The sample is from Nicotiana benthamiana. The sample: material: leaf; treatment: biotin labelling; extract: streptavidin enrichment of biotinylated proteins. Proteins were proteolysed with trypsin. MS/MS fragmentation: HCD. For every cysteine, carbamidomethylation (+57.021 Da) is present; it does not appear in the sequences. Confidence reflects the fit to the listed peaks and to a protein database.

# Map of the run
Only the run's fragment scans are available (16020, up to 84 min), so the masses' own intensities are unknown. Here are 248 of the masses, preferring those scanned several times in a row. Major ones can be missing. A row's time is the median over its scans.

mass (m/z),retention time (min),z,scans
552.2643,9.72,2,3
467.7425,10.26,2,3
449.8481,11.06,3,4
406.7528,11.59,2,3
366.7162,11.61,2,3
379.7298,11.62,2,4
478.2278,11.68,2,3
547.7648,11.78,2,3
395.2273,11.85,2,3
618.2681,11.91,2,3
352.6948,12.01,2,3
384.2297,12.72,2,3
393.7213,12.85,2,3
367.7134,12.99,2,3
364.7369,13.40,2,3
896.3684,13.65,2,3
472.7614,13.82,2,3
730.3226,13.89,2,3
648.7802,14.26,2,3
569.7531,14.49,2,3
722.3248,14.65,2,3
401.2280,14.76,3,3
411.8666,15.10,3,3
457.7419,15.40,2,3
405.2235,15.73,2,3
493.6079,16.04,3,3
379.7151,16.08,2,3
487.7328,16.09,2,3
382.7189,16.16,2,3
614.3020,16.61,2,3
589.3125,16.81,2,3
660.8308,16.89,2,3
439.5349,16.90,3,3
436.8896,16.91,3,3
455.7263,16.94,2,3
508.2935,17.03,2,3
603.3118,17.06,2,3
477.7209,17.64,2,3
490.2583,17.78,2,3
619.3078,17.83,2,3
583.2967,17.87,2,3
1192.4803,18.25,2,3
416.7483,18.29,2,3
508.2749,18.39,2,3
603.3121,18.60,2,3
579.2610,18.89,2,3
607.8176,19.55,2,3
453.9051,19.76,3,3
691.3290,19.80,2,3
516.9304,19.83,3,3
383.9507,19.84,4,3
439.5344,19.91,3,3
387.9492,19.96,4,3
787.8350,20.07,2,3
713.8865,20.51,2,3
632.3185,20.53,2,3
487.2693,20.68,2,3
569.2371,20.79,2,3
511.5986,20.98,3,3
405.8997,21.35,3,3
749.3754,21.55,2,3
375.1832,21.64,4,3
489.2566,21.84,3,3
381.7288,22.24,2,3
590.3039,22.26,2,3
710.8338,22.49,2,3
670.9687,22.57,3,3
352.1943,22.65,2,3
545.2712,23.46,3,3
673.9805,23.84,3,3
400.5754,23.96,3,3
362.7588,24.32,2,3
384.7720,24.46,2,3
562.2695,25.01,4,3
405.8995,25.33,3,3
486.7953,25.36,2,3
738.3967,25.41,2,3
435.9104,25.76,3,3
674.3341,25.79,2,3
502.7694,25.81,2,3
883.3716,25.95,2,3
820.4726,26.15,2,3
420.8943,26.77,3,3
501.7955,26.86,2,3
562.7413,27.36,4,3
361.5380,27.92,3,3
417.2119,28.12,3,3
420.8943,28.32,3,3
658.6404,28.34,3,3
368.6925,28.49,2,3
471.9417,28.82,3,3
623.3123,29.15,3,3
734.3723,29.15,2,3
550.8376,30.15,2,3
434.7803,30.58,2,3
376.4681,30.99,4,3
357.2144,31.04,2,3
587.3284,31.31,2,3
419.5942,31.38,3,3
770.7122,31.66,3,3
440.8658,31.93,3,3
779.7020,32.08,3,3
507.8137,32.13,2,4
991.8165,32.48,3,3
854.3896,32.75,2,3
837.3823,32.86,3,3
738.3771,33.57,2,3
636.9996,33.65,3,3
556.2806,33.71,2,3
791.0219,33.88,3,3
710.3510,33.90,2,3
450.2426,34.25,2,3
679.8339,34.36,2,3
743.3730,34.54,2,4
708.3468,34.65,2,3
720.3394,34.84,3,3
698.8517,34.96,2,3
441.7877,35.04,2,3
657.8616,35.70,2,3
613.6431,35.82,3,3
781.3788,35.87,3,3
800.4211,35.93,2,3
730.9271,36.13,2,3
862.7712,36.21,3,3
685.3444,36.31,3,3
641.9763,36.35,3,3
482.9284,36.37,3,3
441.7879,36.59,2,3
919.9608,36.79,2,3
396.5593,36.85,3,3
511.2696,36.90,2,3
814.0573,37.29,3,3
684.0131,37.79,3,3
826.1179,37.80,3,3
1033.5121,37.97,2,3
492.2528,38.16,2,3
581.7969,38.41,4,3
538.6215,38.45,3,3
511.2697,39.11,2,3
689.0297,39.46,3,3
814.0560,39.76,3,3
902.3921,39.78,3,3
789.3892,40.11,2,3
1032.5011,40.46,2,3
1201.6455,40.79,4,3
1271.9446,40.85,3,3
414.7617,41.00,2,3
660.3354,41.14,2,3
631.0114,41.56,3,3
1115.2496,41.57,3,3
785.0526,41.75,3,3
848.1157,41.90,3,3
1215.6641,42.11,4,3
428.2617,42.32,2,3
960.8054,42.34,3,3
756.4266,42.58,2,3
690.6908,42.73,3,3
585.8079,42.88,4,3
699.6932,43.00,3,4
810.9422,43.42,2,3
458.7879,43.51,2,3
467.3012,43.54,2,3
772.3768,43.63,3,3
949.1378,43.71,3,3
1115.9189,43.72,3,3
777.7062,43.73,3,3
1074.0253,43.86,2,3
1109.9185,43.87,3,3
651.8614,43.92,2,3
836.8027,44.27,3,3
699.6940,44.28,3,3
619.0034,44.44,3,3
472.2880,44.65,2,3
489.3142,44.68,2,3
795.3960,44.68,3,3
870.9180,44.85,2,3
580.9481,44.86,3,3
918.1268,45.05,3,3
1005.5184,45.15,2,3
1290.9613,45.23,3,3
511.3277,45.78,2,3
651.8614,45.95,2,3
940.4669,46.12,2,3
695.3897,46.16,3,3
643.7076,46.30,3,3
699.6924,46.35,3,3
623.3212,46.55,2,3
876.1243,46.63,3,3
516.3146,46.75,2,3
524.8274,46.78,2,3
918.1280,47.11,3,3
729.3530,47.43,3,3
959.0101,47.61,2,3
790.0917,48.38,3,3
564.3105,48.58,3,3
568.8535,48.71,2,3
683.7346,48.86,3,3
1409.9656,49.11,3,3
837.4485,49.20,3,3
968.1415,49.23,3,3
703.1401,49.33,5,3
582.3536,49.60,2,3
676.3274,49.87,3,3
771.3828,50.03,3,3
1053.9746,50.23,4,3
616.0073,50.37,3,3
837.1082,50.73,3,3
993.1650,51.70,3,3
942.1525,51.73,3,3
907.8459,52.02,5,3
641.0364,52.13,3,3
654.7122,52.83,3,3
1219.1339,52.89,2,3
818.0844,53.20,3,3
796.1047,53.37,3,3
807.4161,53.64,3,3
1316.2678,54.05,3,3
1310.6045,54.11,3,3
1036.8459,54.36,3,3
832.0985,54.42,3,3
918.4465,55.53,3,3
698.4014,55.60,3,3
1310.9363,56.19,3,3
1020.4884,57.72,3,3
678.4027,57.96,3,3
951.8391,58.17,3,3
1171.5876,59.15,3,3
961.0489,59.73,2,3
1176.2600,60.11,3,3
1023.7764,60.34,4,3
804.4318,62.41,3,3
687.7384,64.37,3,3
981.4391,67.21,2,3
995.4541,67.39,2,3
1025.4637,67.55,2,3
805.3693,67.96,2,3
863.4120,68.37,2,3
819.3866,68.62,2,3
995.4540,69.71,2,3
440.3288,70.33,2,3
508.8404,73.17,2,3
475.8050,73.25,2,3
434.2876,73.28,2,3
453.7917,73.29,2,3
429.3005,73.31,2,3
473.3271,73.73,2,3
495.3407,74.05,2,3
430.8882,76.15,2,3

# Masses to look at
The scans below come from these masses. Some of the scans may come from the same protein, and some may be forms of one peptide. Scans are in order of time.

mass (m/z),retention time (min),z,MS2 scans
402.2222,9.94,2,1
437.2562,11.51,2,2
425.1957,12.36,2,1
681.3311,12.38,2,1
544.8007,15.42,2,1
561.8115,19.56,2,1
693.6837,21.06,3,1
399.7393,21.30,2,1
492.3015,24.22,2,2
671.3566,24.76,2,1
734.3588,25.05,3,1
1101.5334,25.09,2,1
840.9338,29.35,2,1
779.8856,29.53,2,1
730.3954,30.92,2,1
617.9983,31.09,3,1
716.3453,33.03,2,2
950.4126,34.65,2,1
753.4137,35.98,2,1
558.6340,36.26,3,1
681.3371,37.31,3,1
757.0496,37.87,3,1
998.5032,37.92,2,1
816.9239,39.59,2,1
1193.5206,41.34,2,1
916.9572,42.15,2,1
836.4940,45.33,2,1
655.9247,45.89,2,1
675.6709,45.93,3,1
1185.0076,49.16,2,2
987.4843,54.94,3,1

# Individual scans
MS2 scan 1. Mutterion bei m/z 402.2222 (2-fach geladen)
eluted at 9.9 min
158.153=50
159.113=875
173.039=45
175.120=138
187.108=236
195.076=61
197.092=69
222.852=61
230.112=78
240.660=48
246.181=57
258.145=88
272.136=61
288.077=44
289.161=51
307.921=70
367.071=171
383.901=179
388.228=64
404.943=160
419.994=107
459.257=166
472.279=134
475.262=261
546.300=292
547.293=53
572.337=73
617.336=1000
Top hit: unassigned

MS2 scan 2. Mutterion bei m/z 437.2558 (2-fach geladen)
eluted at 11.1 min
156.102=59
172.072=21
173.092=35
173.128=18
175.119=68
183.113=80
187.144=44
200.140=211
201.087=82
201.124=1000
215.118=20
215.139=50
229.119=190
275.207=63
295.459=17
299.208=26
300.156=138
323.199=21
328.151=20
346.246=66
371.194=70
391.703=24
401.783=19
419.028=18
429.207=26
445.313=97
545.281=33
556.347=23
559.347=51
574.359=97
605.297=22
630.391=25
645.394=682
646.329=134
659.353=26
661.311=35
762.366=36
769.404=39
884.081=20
Top hit: DIAEVAKK [0.99]
Source protein: Methyltransferase (LOC104247475, A0A1U7YSK0, Nicotiana sylvestris)
Annotation: [(173.092, "int(AE-CO)"), (200.140, "int(AK)"), (201.087, "int(AE)"), (201.124, "a2"), (229.119, "b2"), (275.207, "y2"), (299.208, "int(VAK)"), (300.156, "b3"), (323.199, "y6^2"), (346.246, "y3"), (371.194, "int(AEVA)"), (445.313, "y4"), (556.347, "y5-H2O"), (574.359, "y5"), (645.394, "y6")]

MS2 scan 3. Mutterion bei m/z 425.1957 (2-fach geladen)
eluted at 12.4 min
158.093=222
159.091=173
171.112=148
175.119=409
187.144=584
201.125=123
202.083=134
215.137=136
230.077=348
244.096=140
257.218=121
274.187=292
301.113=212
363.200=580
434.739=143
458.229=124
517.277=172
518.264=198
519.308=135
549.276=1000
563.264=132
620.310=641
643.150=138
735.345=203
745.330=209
Top hit: NDAWSTR [0.99]
Source protein: Tobamovirus multiplication protein 2A (LOC104235967, A0A1U7X7N9, Nicotiana sylvestris)
Annotation: [(158.093, "y1-NH3"), (159.091, "W immonium"), (175.119, "y1"), (202.083, "a2"), (230.077, "b2"), (301.113, "b3"), (363.200, "y3"), (549.276, "y4"), (620.310, "y5"), (735.345, "y6")]

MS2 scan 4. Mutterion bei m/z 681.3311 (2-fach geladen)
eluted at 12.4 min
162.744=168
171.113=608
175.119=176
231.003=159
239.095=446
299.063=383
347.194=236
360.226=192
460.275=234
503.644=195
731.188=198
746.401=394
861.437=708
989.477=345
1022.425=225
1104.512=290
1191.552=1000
Top hit: AVSDQDGQTLAEK [0.99]
Source protein: Ras-related protein Rab2BV-like (LOC104242466, A0A1U7XUY9, Nicotiana sylvestris)
Annotation: [(171.113, "b2"), (347.194, "y3"), (460.275, "y4"), (746.401, "y7"), (861.437, "y8"), (989.477, "y9"), (1104.512, "y10"), (1191.552, "y11")]

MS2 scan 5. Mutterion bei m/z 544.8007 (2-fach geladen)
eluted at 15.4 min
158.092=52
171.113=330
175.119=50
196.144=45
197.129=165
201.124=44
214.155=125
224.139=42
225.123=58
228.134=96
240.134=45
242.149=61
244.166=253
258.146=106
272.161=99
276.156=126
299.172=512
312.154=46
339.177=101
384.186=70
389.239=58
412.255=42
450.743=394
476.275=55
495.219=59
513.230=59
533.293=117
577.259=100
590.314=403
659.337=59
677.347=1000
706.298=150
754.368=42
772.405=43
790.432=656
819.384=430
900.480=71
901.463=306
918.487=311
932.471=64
Top hit: AVQLSGGSIEK [0.99]
Source protein: Methyltransferase (LOC104247475, A0A1U7YSK0, Nicotiana sylvestris)
Annotation: [(171.113, "b2"), (201.124, "int(LS)"), (214.155, "int(QL-CO)"), (228.134, "int(VQ)"), (242.149, "int(QL)"), (258.146, "y2-H2O"), (276.156, "y2"), (299.172, "b3"), (339.177, "y7^2"), (389.239, "y3"), (412.255, "b4"), (450.743, "y9-H2O^2"), (476.275, "y4"), (533.293, "y5"), (590.314, "y6"), (659.337, "y7-H2O"), (677.347, "y7"), (790.432, "y8"), (900.480, "y9-H2O"), (901.463, "y9-NH3"), (918.487, "y9")]

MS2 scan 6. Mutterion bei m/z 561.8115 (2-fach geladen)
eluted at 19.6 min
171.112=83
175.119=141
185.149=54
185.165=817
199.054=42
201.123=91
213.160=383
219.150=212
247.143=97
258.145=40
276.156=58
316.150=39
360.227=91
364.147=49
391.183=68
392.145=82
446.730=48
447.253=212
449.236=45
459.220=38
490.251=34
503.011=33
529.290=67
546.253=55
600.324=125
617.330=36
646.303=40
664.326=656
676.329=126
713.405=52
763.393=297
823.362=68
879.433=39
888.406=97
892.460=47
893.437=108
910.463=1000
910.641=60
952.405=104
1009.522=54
Top hit: LVFVTNNSTK [0.99]
Source protein: Phosphoglycolate phosphatase 1A, chloroplastic (LOC107759700, A0AC58SHY4, Nicotiana tabacum)
Annotation: [(185.165, "a2"), (201.123, "int(VT)"), (213.160, "b2"), (219.150, "int(VF-CO)"), (247.143, "int(VF)"), (360.227, "b3"), (446.730, "y8-H2O^2"), (449.236, "y4"), (546.253, "y5-NH3"), (664.326, "y6"), (763.393, "y7"), (892.460, "y8-H2O"), (893.437, "y8-NH3"), (910.463, "y8"), (1009.522, "y9")]

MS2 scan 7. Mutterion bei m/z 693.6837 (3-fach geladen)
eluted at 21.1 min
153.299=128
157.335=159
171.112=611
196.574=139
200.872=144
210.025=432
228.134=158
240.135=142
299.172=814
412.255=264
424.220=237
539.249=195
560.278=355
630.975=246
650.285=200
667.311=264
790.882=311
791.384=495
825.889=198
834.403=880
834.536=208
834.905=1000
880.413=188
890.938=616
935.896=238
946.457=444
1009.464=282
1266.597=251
Relative to scan 5, the neutral mass is about 990.44 Da heavier. Recurring here: that scan's b2, b3 and b4. Moved by the same mass, divided by the ion's charge: that scan's y2 to 1266.597 (y10 here), y7^2 to 834.403 (y15^2 here).
Top hit: AVQLSGGSIEKENVQDNYK [0.99]
Source protein: Methyltransferase (LOC104247475, A0A1U7YSK0, Nicotiana sylvestris)
Annotation: [(171.112, "b2"), (228.134, "int(VQ)"), (299.172, "b3"), (412.255, "b4"), (424.220, "y3"), (539.249, "y4"), (560.278, "y9-H2O^2"), (650.285, "y5-NH3"), (667.311, "y5"), (790.882, "y14^2"), (791.384, "y14^2 M+1"), (825.889, "y15-NH3^2"), (834.403, "y15^2"), (834.905, "y15^2 M+1"), (880.413, "y7"), (890.938, "y16^2"), (946.457, "y17-NH3^2"), (1009.464, "y8"), (1266.597, "y10")]

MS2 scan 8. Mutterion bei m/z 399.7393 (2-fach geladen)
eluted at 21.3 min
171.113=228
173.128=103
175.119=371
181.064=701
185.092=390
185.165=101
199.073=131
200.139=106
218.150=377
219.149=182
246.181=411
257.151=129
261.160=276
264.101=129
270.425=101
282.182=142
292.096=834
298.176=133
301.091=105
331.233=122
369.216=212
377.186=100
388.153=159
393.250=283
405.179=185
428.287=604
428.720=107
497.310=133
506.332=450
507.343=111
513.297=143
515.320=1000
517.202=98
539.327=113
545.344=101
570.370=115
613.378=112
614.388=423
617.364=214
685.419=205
Top hit: [Acetyl]-AAVSPLAK [0.99]
Source protein: a variant or close relative of Ras-related protein RABH1b (LOC104217961, A0A1U7VXB5, Nicotiana sylvestris)
Annotation: [(185.092, "b2"), (200.139, "y2-H2O"), (218.150, "y2"), (282.182, "int(PLA)"), (298.176, "int(SPL)"), (331.233, "y3"), (369.216, "int(SPLA)"), (428.287, "y4"), (497.310, "y5-H2O"), (515.320, "y5"), (614.388, "y6"), (685.419, "y7")]

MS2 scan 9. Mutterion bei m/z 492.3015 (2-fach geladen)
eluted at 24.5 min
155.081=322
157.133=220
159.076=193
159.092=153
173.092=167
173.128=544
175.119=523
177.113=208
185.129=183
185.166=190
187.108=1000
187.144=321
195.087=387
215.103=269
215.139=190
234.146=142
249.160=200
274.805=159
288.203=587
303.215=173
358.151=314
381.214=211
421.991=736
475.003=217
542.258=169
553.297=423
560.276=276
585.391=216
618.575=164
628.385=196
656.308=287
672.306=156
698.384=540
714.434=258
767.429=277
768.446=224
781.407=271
Top hit: not identified

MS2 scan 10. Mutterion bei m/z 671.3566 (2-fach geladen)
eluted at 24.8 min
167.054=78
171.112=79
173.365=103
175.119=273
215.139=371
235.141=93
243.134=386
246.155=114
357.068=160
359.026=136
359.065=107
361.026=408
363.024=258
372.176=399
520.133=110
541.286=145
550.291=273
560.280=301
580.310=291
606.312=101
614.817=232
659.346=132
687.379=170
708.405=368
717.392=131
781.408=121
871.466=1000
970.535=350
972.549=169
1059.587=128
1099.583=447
Top hit: LEEVYKEIYR [0.99]
Source protein: Methyltransferase (LOC104247475, A0A1U7YSK0, Nicotiana sylvestris)
Annotation: [(175.119, "y1"), (215.139, "a2"), (243.134, "b2"), (372.176, "b3"), (541.286, "y8-H2O^2"), (550.291, "y8^2"), (580.310, "y4"), (614.817, "y9^2"), (708.405, "y5"), (871.466, "y6"), (970.535, "y7"), (1099.583, "y8")]

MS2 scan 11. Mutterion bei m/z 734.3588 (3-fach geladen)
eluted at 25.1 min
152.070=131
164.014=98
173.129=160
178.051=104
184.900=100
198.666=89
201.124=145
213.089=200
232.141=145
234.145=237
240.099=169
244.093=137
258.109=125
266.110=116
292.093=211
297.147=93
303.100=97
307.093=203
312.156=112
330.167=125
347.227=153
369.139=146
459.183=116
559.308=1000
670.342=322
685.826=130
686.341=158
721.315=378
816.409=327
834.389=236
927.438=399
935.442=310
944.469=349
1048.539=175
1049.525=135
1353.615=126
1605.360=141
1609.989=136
Top hit: ISELNEQQDSLQEQPDLSK [0.90]
Source protein: SPX domain-containing membrane protein At4g22990-like isoform X1 (LOC104224471, A0A1U7W315, Nicotiana sylvestris)
Annotation: [(173.129, "a2"), (201.124, "b2"), (213.089, "int(PD)"), (234.145, "y2"), (240.099, "int(EQ-H2O)"), (244.093, "int(NE)"), (258.109, "int(EQ)"), (312.156, "b3-H2O"), (330.167, "b3"), (347.227, "y3"), (459.183, "int(QQDS)"), (559.308, "y5"), (670.342, "y6-NH3"), (685.826, "y12-NH3^2"), (686.341, "b6"), (816.409, "y7"), (927.438, "y8-NH3"), (944.469, "y8")]

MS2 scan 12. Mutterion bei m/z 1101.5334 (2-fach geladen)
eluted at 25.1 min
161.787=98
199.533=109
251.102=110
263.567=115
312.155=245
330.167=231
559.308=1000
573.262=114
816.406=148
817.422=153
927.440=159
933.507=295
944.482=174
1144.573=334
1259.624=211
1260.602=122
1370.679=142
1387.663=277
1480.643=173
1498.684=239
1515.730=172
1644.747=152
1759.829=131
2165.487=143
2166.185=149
Top hit: ISELNEQQDSLQEQPDLSK as its M+1 isotope [0.99]
Source protein: SPX domain-containing membrane protein At4g22990-like isoform X1 (LOC104224471, A0A1U7W315, Nicotiana sylvestris)
Annotation: [(312.155, "b3-H2O"), (330.167, "b3"), (559.308, "y5"), (816.406, "y7"), (927.440, "y8-NH3"), (944.482, "y8"), (1144.573, "y10"), (1259.624, "y11"), (1387.663, "y12"), (1498.684, "y13-NH3"), (1515.730, "y13"), (1644.747, "y14")]

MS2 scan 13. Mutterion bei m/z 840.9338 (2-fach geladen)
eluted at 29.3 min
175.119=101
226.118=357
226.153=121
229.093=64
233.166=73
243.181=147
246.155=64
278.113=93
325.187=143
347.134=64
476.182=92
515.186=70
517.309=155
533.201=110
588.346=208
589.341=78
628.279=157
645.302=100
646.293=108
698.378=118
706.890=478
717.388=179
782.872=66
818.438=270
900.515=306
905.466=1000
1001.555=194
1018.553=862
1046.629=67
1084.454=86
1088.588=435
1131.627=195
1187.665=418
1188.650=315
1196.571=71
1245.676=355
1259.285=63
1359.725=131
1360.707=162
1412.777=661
Top hit: GTYNGGLLSTEAGTIAR [0.98]
Source protein: SPX domain-containing membrane protein At4g22990-like isoform X1 (LOC104224471, A0A1U7W315, Nicotiana sylvestris)
Annotation: [(175.119, "y1"), (229.093, "int(NGG)"), (246.155, "y2"), (278.113, "int(YN)"), (476.182, "b5-NH3"), (517.309, "y5"), (533.201, "b6-NH3"), (588.346, "y6"), (645.302, "b7-H2O"), (717.388, "y7"), (818.438, "y8"), (905.466, "y9"), (1018.553, "y10"), (1131.627, "y11"), (1188.650, "y12"), (1245.676, "y13"), (1359.725, "y14")]

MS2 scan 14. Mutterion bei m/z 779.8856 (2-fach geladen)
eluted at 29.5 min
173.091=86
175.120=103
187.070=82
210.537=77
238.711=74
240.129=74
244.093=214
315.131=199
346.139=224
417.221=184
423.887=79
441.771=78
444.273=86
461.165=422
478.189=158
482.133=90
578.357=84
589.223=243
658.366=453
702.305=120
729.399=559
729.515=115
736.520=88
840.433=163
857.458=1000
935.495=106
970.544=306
Top hit: [Gln->pyro-Glu]-QYADQIQAGALNQR [0.99]
Source protein: SPX domain-containing membrane protein At4g22990-like isoform X1 (LOC104224471, A0A1U7W315, Nicotiana sylvestris)
Annotation: [(175.120, "y1"), (187.070, "int(AD)"), (244.093, "int(DQ)"), (315.131, "int(ADQ)"), (346.139, "b3"), (417.221, "y3"), (461.165, "b4"), (478.189, "int(YADQ)"), (589.223, "b5"), (658.366, "y6"), (702.305, "b6"), (729.399, "y7"), (840.433, "y8-NH3"), (857.458, "y8"), (970.544, "y9")]

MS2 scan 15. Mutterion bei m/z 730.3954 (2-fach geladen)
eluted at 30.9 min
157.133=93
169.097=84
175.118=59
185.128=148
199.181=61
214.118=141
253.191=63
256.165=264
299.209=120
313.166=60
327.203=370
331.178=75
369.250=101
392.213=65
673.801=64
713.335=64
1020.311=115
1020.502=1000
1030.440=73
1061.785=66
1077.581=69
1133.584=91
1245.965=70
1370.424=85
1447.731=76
Top hit: IAAALPGMETLSSAK [0.85]; else something unlisted [0.15]
Source protein: Ras-related protein RABH1b (LOC104217961, A0A1U7VXB5, Nicotiana sylvestris)
Annotation: [(157.133, "a2"), (185.128, "b2"), (214.118, "int(AAA)"), (256.165, "b3"), (299.209, "a4"), (327.203, "b4"), (392.213, "y4"), (1020.502, "y10"), (1133.584, "y11")]

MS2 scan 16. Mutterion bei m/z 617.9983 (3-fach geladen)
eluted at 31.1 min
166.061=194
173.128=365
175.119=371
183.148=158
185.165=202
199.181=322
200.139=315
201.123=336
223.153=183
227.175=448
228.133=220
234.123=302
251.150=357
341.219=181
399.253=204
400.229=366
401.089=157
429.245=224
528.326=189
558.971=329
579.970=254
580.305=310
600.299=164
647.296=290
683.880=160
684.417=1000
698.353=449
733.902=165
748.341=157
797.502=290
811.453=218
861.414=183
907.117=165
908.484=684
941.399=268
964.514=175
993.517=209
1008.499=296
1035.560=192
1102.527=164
Top hit: IHEEM[Oxidation]AVDLIGVKPGAR as its M+1 isotope [0.90]
Source protein: Methyltransferase (LOC104247475, A0A1U7YSK0, Nicotiana sylvestris)
Annotation: [(175.119, "y1"), (223.153, "a2"), (251.150, "b2"), (399.253, "y8^2"), (400.229, "y4"), (528.326, "y5"), (579.970, "y16^3"), (580.305, "y16^3 M+1"), (684.417, "y7"), (797.502, "y8"), (941.399, "b8")]

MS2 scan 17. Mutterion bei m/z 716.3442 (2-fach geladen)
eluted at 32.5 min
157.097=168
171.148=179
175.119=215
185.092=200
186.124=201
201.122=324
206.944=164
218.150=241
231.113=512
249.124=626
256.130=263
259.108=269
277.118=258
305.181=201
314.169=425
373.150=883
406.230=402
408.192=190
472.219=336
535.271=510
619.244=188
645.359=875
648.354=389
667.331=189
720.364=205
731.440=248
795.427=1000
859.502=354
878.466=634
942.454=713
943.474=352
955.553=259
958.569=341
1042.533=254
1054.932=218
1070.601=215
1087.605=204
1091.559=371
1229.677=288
Top hit: EFNVM[Oxidation]FIETSAK [0.99]
Source protein: a variant or close relative of Ras-related protein RABH1b (LOC104217961, A0A1U7VXB5, Nicotiana sylvestris)
Annotation: [(201.122, "y2-NH3"), (218.150, "y2"), (249.124, "a2"), (259.108, "b2-H2O"), (277.118, "b2"), (305.181, "y3"), (373.150, "b3-H2O"), (406.230, "y4"), (408.192, "int(M[Oxidation]FI)"), (472.219, "b4-H2O"), (535.271, "y5"), (648.354, "y6"), (795.427, "y7"), (878.466, "y8-CH4SO"), (942.454, "y8")]

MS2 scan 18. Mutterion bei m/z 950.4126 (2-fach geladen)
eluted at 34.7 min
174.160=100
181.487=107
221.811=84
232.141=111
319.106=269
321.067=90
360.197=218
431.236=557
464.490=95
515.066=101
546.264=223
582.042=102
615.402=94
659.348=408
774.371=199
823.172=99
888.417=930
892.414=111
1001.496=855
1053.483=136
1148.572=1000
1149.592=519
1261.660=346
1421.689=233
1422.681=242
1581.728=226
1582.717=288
Top hit: GNM[Oxidation]CCLFINDLDAGAGR [0.99]
Source protein: Ribulose bisphosphate carboxylase/oxygenase activase 1, chloroplastic (Q40460, Nicotiana tabacum)
Annotation: [(232.141, "y2"), (319.106, "b3"), (321.067, "int(CC)"), (360.197, "y4"), (431.236, "y5"), (546.264, "y6"), (659.348, "y7"), (774.371, "y8"), (888.417, "y9"), (1001.496, "y10"), (1148.572, "y11"), (1261.660, "y12"), (1421.689, "y13"), (1422.681, "y13 M+1"), (1581.728, "y14")]

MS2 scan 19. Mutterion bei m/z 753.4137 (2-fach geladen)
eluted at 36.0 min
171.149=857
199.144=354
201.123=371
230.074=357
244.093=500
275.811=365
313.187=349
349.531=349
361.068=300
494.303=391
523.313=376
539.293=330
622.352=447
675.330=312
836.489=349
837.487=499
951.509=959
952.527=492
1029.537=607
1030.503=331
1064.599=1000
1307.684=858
Top hit: VVNELDTIQFSIK [0.99]
Source protein: Novel plant SNARE 13-like (LOC104234992, A0A1U7X4D5, Nicotiana sylvestris)
Annotation: [(171.149, "a2"), (199.144, "b2"), (201.123, "int(SI)"), (244.093, "int(NE)"), (313.187, "b3"), (494.303, "y4"), (622.352, "y5"), (836.489, "y7"), (951.509, "y8"), (1064.599, "y9"), (1307.684, "y11")]

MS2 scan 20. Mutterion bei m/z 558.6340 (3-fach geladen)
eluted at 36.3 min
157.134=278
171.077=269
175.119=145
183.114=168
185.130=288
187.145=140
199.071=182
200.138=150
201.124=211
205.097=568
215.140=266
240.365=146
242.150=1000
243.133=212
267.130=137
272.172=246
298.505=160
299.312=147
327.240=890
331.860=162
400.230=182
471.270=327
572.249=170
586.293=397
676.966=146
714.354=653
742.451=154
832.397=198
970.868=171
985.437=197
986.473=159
Top hit: LELAIYSAVQDAQPR [0.99]
Source protein: E3 ubiquitin-protein ligase XBAT35 isoform X1 (LOC104216535, A0A1U7VA49, Nicotiana sylvestris)
Annotation: [(175.119, "y1"), (215.140, "a2"), (243.133, "b2"), (272.172, "y2"), (400.230, "y3"), (471.270, "y4"), (586.293, "y5"), (714.354, "y6")]

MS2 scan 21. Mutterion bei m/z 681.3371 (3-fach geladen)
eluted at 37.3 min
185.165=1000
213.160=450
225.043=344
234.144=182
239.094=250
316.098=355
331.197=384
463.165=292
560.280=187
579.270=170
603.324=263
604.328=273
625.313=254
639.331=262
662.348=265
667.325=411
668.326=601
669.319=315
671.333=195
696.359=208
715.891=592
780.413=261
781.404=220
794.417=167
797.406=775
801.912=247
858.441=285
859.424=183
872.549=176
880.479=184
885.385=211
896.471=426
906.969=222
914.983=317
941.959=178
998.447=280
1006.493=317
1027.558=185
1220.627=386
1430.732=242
Top hit: GTVDVHEM[Oxidation]LFVTADYLSK as its M+1 isotope [0.90]
Source protein: Methyltransferase (LOC104247475, A0A1U7YSK0, Nicotiana sylvestris)
Annotation: [(234.144, "y2"), (625.313, "y5"), (696.359, "y6"), (797.406, "y7"), (885.385, "b8"), (896.471, "y8"), (941.959, "y16^2"), (998.447, "b9")]

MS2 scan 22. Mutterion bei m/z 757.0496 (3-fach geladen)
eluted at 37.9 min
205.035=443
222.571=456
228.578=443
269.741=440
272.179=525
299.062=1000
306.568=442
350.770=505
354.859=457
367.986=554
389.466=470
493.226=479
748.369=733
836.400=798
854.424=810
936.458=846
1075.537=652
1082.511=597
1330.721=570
Top hit: unknown

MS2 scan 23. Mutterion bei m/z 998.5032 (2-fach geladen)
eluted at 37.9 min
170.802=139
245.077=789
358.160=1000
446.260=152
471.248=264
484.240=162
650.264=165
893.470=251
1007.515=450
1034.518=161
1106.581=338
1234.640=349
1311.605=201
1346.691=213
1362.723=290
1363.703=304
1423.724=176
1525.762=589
Top hit: DELLYQQVNYGNIEGIK [0.99]
Source protein: E3 ubiquitin-protein ligase XBAT35 isoform X1 (LOC104216535, A0A1U7VA49, Nicotiana sylvestris)
Annotation: [(245.077, "b2"), (358.160, "b3"), (446.260, "y4"), (471.248, "b4"), (893.470, "y8"), (1007.515, "y9"), (1106.581, "y10"), (1234.640, "y11"), (1525.762, "y13")]

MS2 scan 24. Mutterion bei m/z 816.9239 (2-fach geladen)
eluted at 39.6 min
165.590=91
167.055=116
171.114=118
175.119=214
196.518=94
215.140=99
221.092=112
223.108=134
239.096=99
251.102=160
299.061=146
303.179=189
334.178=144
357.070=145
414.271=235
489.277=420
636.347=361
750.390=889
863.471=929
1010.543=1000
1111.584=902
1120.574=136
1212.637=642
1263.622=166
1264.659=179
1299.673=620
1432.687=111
Top hit: LGYSTTFLNFSVQR [0.99]
Source protein: SPX domain-containing membrane protein At4g22990-like isoform X1 (LOC104224471, A0A1U7W315, Nicotiana sylvestris)
Annotation: [(171.114, "b2"), (175.119, "y1"), (221.092, "int(GY)"), (223.108, "int(YS-CO)"), (251.102, "int(YS)"), (303.179, "y2"), (334.178, "b3"), (489.277, "y4"), (636.347, "y5"), (750.390, "y6"), (863.471, "y7"), (1010.543, "y8"), (1111.584, "y9"), (1212.637, "y10"), (1299.673, "y11")]

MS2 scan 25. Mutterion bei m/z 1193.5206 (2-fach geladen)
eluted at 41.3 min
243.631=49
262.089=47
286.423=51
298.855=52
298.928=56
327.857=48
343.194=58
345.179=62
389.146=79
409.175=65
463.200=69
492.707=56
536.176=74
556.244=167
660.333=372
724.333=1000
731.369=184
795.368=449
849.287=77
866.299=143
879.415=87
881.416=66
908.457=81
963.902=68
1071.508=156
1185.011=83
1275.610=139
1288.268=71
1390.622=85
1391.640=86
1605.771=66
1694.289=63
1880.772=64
Top hit: QYNM[Oxidation]DNTLDGFYIAPAFM[Oxidation]DK [0.90]
Source protein: a variant or close relative of Ribulose bisphosphate carboxylase/oxygenase activase 1, chloroplastic (Q40460, Nicotiana tabacum)
Annotation: [(345.179, "y3-CH4SO"), (389.146, "b3-NH3"), (409.175, "y3"), (463.200, "int(PAFM[Oxidation])"), (536.176, "b4-NH3"), (556.244, "y4"), (660.333, "y6-CH4SO"), (724.333, "y6"), (731.369, "y7-CH4SO"), (795.368, "y7"), (866.299, "b7-NH3"), (908.457, "y8"), (1071.508, "y9"), (1185.011, "parent-NH3^2"), (1275.610, "y11"), (1390.622, "y12")]

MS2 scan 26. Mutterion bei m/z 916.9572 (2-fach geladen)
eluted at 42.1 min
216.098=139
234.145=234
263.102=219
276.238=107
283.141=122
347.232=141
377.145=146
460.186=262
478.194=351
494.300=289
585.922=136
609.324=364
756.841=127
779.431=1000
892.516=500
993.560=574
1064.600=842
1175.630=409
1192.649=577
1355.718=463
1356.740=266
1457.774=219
Top hit: FDNTYQATIGIDFLSK [0.99]
Source protein: Ras-related protein RABH1b (LOC104217961, A0A1U7VXB5, Nicotiana sylvestris)
Annotation: [(216.098, "int(NT)"), (234.145, "y2"), (263.102, "b2"), (347.232, "y3"), (377.145, "b3"), (460.186, "b4-H2O"), (478.194, "b4"), (494.300, "y4"), (609.324, "y5"), (779.431, "y7"), (892.516, "y8"), (993.560, "y9"), (1064.600, "y10"), (1175.630, "y11-NH3"), (1192.649, "y11"), (1355.718, "y12")]

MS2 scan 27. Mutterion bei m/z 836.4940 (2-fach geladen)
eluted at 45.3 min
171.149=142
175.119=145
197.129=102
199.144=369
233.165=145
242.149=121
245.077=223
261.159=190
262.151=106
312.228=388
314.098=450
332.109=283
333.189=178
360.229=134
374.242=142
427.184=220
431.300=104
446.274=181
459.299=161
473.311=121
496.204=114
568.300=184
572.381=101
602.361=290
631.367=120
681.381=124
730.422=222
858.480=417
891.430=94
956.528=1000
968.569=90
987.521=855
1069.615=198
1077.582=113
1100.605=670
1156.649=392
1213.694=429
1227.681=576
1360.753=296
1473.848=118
Top hit: VVLFLLEQQGVLASR [0.99]
Source protein: SPX domain-containing membrane protein At4g22990-like isoform X1 (LOC104224471, A0A1U7W315, Nicotiana sylvestris)
Annotation: [(171.149, "a2"), (175.119, "y1"), (199.144, "b2"), (233.165, "int(LF-CO)"), (261.159, "int(LF)"), (262.151, "y2"), (312.228, "b3"), (333.189, "y3"), (360.229, "int(VLF)"), (374.242, "int(LFL)"), (431.300, "a4"), (446.274, "y4"), (459.299, "b4"), (473.311, "int(VLFL)"), (572.381, "b5"), (602.361, "y6"), (730.422, "y7"), (858.480, "y8"), (987.521, "y9"), (1100.605, "y10"), (1213.694, "y11"), (1360.753, "y12"), (1473.848, "y13")]
Looks chimeric with: DESIASLPIDELIEK, 2+, precursor 836.44. Ions: b2 245.077, b3 332.109, y5 631.367, y8 956.528, y9 1069.615, y10 1156.649, y11 1227.681

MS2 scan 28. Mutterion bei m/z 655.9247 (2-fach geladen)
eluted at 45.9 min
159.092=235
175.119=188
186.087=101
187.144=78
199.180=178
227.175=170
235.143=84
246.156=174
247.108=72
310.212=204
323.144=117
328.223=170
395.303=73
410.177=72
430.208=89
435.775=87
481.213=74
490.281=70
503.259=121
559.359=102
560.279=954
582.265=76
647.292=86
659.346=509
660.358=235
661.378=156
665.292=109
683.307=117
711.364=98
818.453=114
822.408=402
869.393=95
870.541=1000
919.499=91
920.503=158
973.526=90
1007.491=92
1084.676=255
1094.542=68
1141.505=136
Top hit: LLTLPTILTIGR [0.90]
Source protein: CDP-diacylglycerol--glycerol-3-phosphate 1-phosphatidyltransferase (LOC104211592, A0A1U7UXS8, Nicotiana sylvestris)
Annotation: [(175.119, "y1"), (199.180, "a2"), (227.175, "b2"), (310.212, "b3-H2O"), (328.223, "b3"), (435.775, "y8^2"), (559.359, "y5"), (870.541, "y8"), (1084.676, "y10")]
Looks chimeric with: NAHSATTWSGQYVGGAEAR, 3+, precursor 654.97. Ions: b2 186.087, y2 246.156, b3 323.144, b4 410.177, b5 481.213, y5 503.259, y6 560.279, b6 582.265, y7 659.346, b7 683.307, y8 822.408, b8 869.393, y10 1007.491, b11 1141.505

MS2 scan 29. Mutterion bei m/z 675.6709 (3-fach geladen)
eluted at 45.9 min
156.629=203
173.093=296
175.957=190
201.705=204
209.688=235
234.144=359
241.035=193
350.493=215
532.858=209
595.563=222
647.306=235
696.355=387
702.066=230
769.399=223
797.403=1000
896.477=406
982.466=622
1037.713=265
Top hit: GTVDVHEMLFVTADYLSK [0.90]
Source protein: Methyltransferase (LOC104247475, A0A1U7YSK0, Nicotiana sylvestris)
Annotation: [(173.093, "int(TA)"), (234.144, "y2"), (696.355, "y6"), (797.403, "y7"), (896.477, "y8"), (982.466, "b9")]

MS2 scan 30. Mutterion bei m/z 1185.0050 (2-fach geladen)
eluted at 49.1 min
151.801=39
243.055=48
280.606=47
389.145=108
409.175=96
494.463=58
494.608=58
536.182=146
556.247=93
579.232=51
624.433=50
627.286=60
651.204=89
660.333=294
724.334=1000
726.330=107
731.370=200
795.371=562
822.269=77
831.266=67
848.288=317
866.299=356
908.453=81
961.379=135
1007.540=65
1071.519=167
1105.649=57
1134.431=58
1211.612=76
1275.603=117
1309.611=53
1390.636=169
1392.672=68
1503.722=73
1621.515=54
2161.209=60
Against scan 25, this peptide measures about 17.03 Da lighter. The peaks in common include scan 25's y3, y4, y6, y7, y8, y9, y11 and y12.
Top hit: [Gln->pyro-Glu]-QYNM[Oxidation]DNTLDGFYIAPAFM[Oxidation]DK [0.99]
Source protein: a variant or close relative of Ribulose bisphosphate carboxylase/oxygenase activase 1, chloroplastic (Q40460, Nicotiana tabacum)
Annotation: [(389.145, "b3"), (409.175, "y3"), (536.182, "b4"), (556.247, "y4"), (627.286, "y5"), (651.204, "b5"), (660.333, "y6-CH4SO"), (724.334, "y6"), (731.370, "y7-CH4SO"), (795.371, "y7"), (848.288, "b7-H2O"), (866.299, "b7"), (908.453, "y8"), (961.379, "b8-H2O"), (1071.519, "y9"), (1211.612, "y11-CH4SO"), (1275.603, "y11"), (1390.636, "y12"), (1503.722, "y13")]

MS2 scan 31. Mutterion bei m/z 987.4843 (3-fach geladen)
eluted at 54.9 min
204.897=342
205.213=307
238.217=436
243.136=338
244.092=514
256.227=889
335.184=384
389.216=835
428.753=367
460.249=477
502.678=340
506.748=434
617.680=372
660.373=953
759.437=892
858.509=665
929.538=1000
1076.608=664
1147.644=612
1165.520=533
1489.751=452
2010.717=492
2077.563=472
Top hit: SASLEASQIDYYEINEAFAVVSLANQK [0.90]
Source protein: Acetyl-CoA acetyltransferase, cytosolic 1 (AACT1, Q5XMB8, Nicotiana tabacum)
Annotation: [(243.136, "int(LE)"), (244.092, "int(NE)"), (389.216, "y3"), (460.249, "y4"), (660.373, "y6"), (759.437, "y7"), (858.509, "y8"), (929.538, "y9"), (1076.608, "y10"), (1147.644, "y11"), (1165.520, "b11")]

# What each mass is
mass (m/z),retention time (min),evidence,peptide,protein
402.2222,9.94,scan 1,no label,-
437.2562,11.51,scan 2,DIAEVAKK,Methyltransferase (A0A1U7YSK0)
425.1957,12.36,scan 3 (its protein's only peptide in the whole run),NDAWSTR,Tobamovirus multiplication protein 2A (A0A1U7X7N9) (rests on one peptide)
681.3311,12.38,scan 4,AVSDQDGQTLAEK,Ras-related protein Rab2BV-like (A0A1U7XUY9)
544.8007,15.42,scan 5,AVQLSGGSIEK,Methyltransferase (A0A1U7YSK0)
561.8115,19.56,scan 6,LVFVTNNSTK,"Phosphoglycolate phosphatase 1A, chloroplastic (A0AC58SHY4)"
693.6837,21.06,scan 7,AVQLSGGSIEKENVQDNYK,Methyltransferase (A0A1U7YSK0)
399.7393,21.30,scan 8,[Acetyl]-AAVSPLAK,a variant or close relative of Ras-related protein RABH1b (A0A1U7VXB5)
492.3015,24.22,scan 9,no label,-
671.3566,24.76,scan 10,LEEVYKEIYR,Methyltransferase (A0A1U7YSK0)
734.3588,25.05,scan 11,ISELNEQQDSLQEQPDLSK,SPX domain-containing membrane protein At4g22990-like isoform X1 (A0A1U7W315)
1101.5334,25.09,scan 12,ISELNEQQDSLQEQPDLSK as its M+1 isotope,SPX domain-containing membrane protein At4g22990-like isoform X1 (A0A1U7W315)
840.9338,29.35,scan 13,GTYNGGLLSTEAGTIAR,SPX domain-containing membrane protein At4g22990-like isoform X1 (A0A1U7W315)
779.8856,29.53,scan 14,[Gln->pyro-Glu]-QYADQIQAGALNQR,SPX domain-containing membrane protein At4g22990-like isoform X1 (A0A1U7W315)
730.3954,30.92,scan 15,IAAALPGMETLSSAK,Ras-related protein RABH1b (A0A1U7VXB5)
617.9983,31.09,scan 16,IHEEM[Oxidation]AVDLIGVKPGAR as its M+1 isotope,Methyltransferase (A0A1U7YSK0)
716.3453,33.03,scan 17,EFNVM[Oxidation]FIETSAK,a variant or close relative of Ras-related protein RABH1b (A0A1U7VXB5)
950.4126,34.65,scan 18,GNM[Oxidation]CCLFINDLDAGAGR,"Ribulose bisphosphate carboxylase/oxygenase activase 1, chloroplastic (Q40460)"
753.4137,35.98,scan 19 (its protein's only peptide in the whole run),VVNELDTIQFSIK,Novel plant SNARE 13-like (A0A1U7X4D5) (rests on one peptide)
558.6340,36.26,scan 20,LELAIYSAVQDAQPR,E3 ubiquitin-protein ligase XBAT35 isoform X1 (A0A1U7VA49)
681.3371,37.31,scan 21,GTVDVHEM[Oxidation]LFVTADYLSK as its M+1 isotope,Methyltransferase (A0A1U7YSK0)
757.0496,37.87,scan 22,no label,-
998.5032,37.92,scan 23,DELLYQQVNYGNIEGIK,E3 ubiquitin-protein ligase XBAT35 isoform X1 (A0A1U7VA49)
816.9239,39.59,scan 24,LGYSTTFLNFSVQR,SPX domain-containing membrane protein At4g22990-like isoform X1 (A0A1U7W315)
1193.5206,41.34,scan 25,QYNM[Oxidation]DNTLDGFYIAPAFM[Oxidation]DK,"a variant or close relative of Ribulose bisphosphate carboxylase/oxygenase activase 1, chloroplastic (Q40460)"
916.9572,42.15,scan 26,FDNTYQATIGIDFLSK,Ras-related protein RABH1b (A0A1U7VXB5)
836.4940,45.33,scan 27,VVLFLLEQQGVLASR,SPX domain-containing membrane protein At4g22990-like isoform X1 (A0A1U7W315)
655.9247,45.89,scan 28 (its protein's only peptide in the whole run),LLTLPTILTIGR,CDP-diacylglycerol--glycerol-3-phosphate 1-phosphatidyltransferase (A0A1U7UXS8) (rests on one peptide)
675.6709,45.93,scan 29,GTVDVHEMLFVTADYLSK,Methyltransferase (A0A1U7YSK0)
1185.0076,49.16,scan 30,[Gln->pyro-Glu]-QYNM[Oxidation]DNTLDGFYIAPAFM[Oxidation]DK,"a variant or close relative of Ribulose bisphosphate carboxylase/oxygenase activase 1, chloroplastic (Q40460)"
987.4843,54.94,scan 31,SASLEASQIDYYEINEAFAVVSLANQK,AACT1

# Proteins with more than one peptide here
- Scans 2, 5, 7, 10, 16, 21 and 29: 6 peptides of Methyltransferase (LOC104247475, A0A1U7YSK0, Nicotiana sylvestris). These scans cover residues 35-53, 111-127, 208-217, 264-271 and 320-337 of its 357 residues.
- Scans 8, 15, 17 and 26: 4 peptides of Ras-related protein RABH1b (LOC104217961, A0A1U7VXB5, Nicotiana sylvestris) or of its close relatives.
- Scans 11, 12, 13, 14, 24 and 27: 5 peptides of SPX domain-containing membrane protein At4g22990-like isoform X1 (LOC104224471, A0A1U7W315, Nicotiana sylvestris). These scans cover residues 32-45, 62-95, 211-224 and 633-649 of its 694 residues.
- Scans 18, 25 and 30: 2 peptides of Ribulose bisphosphate carboxylase/oxygenase activase 1, chloroplastic (Q40460, Nicotiana tabacum) or of its close relatives.
- Scans 20 and 23: 2 peptides of E3 ubiquitin-protein ligase XBAT35 isoform X1 (LOC104216535, A0A1U7VA49, Nicotiana sylvestris). These scans cover residues 8-24 and 178-192 of its 502 residues.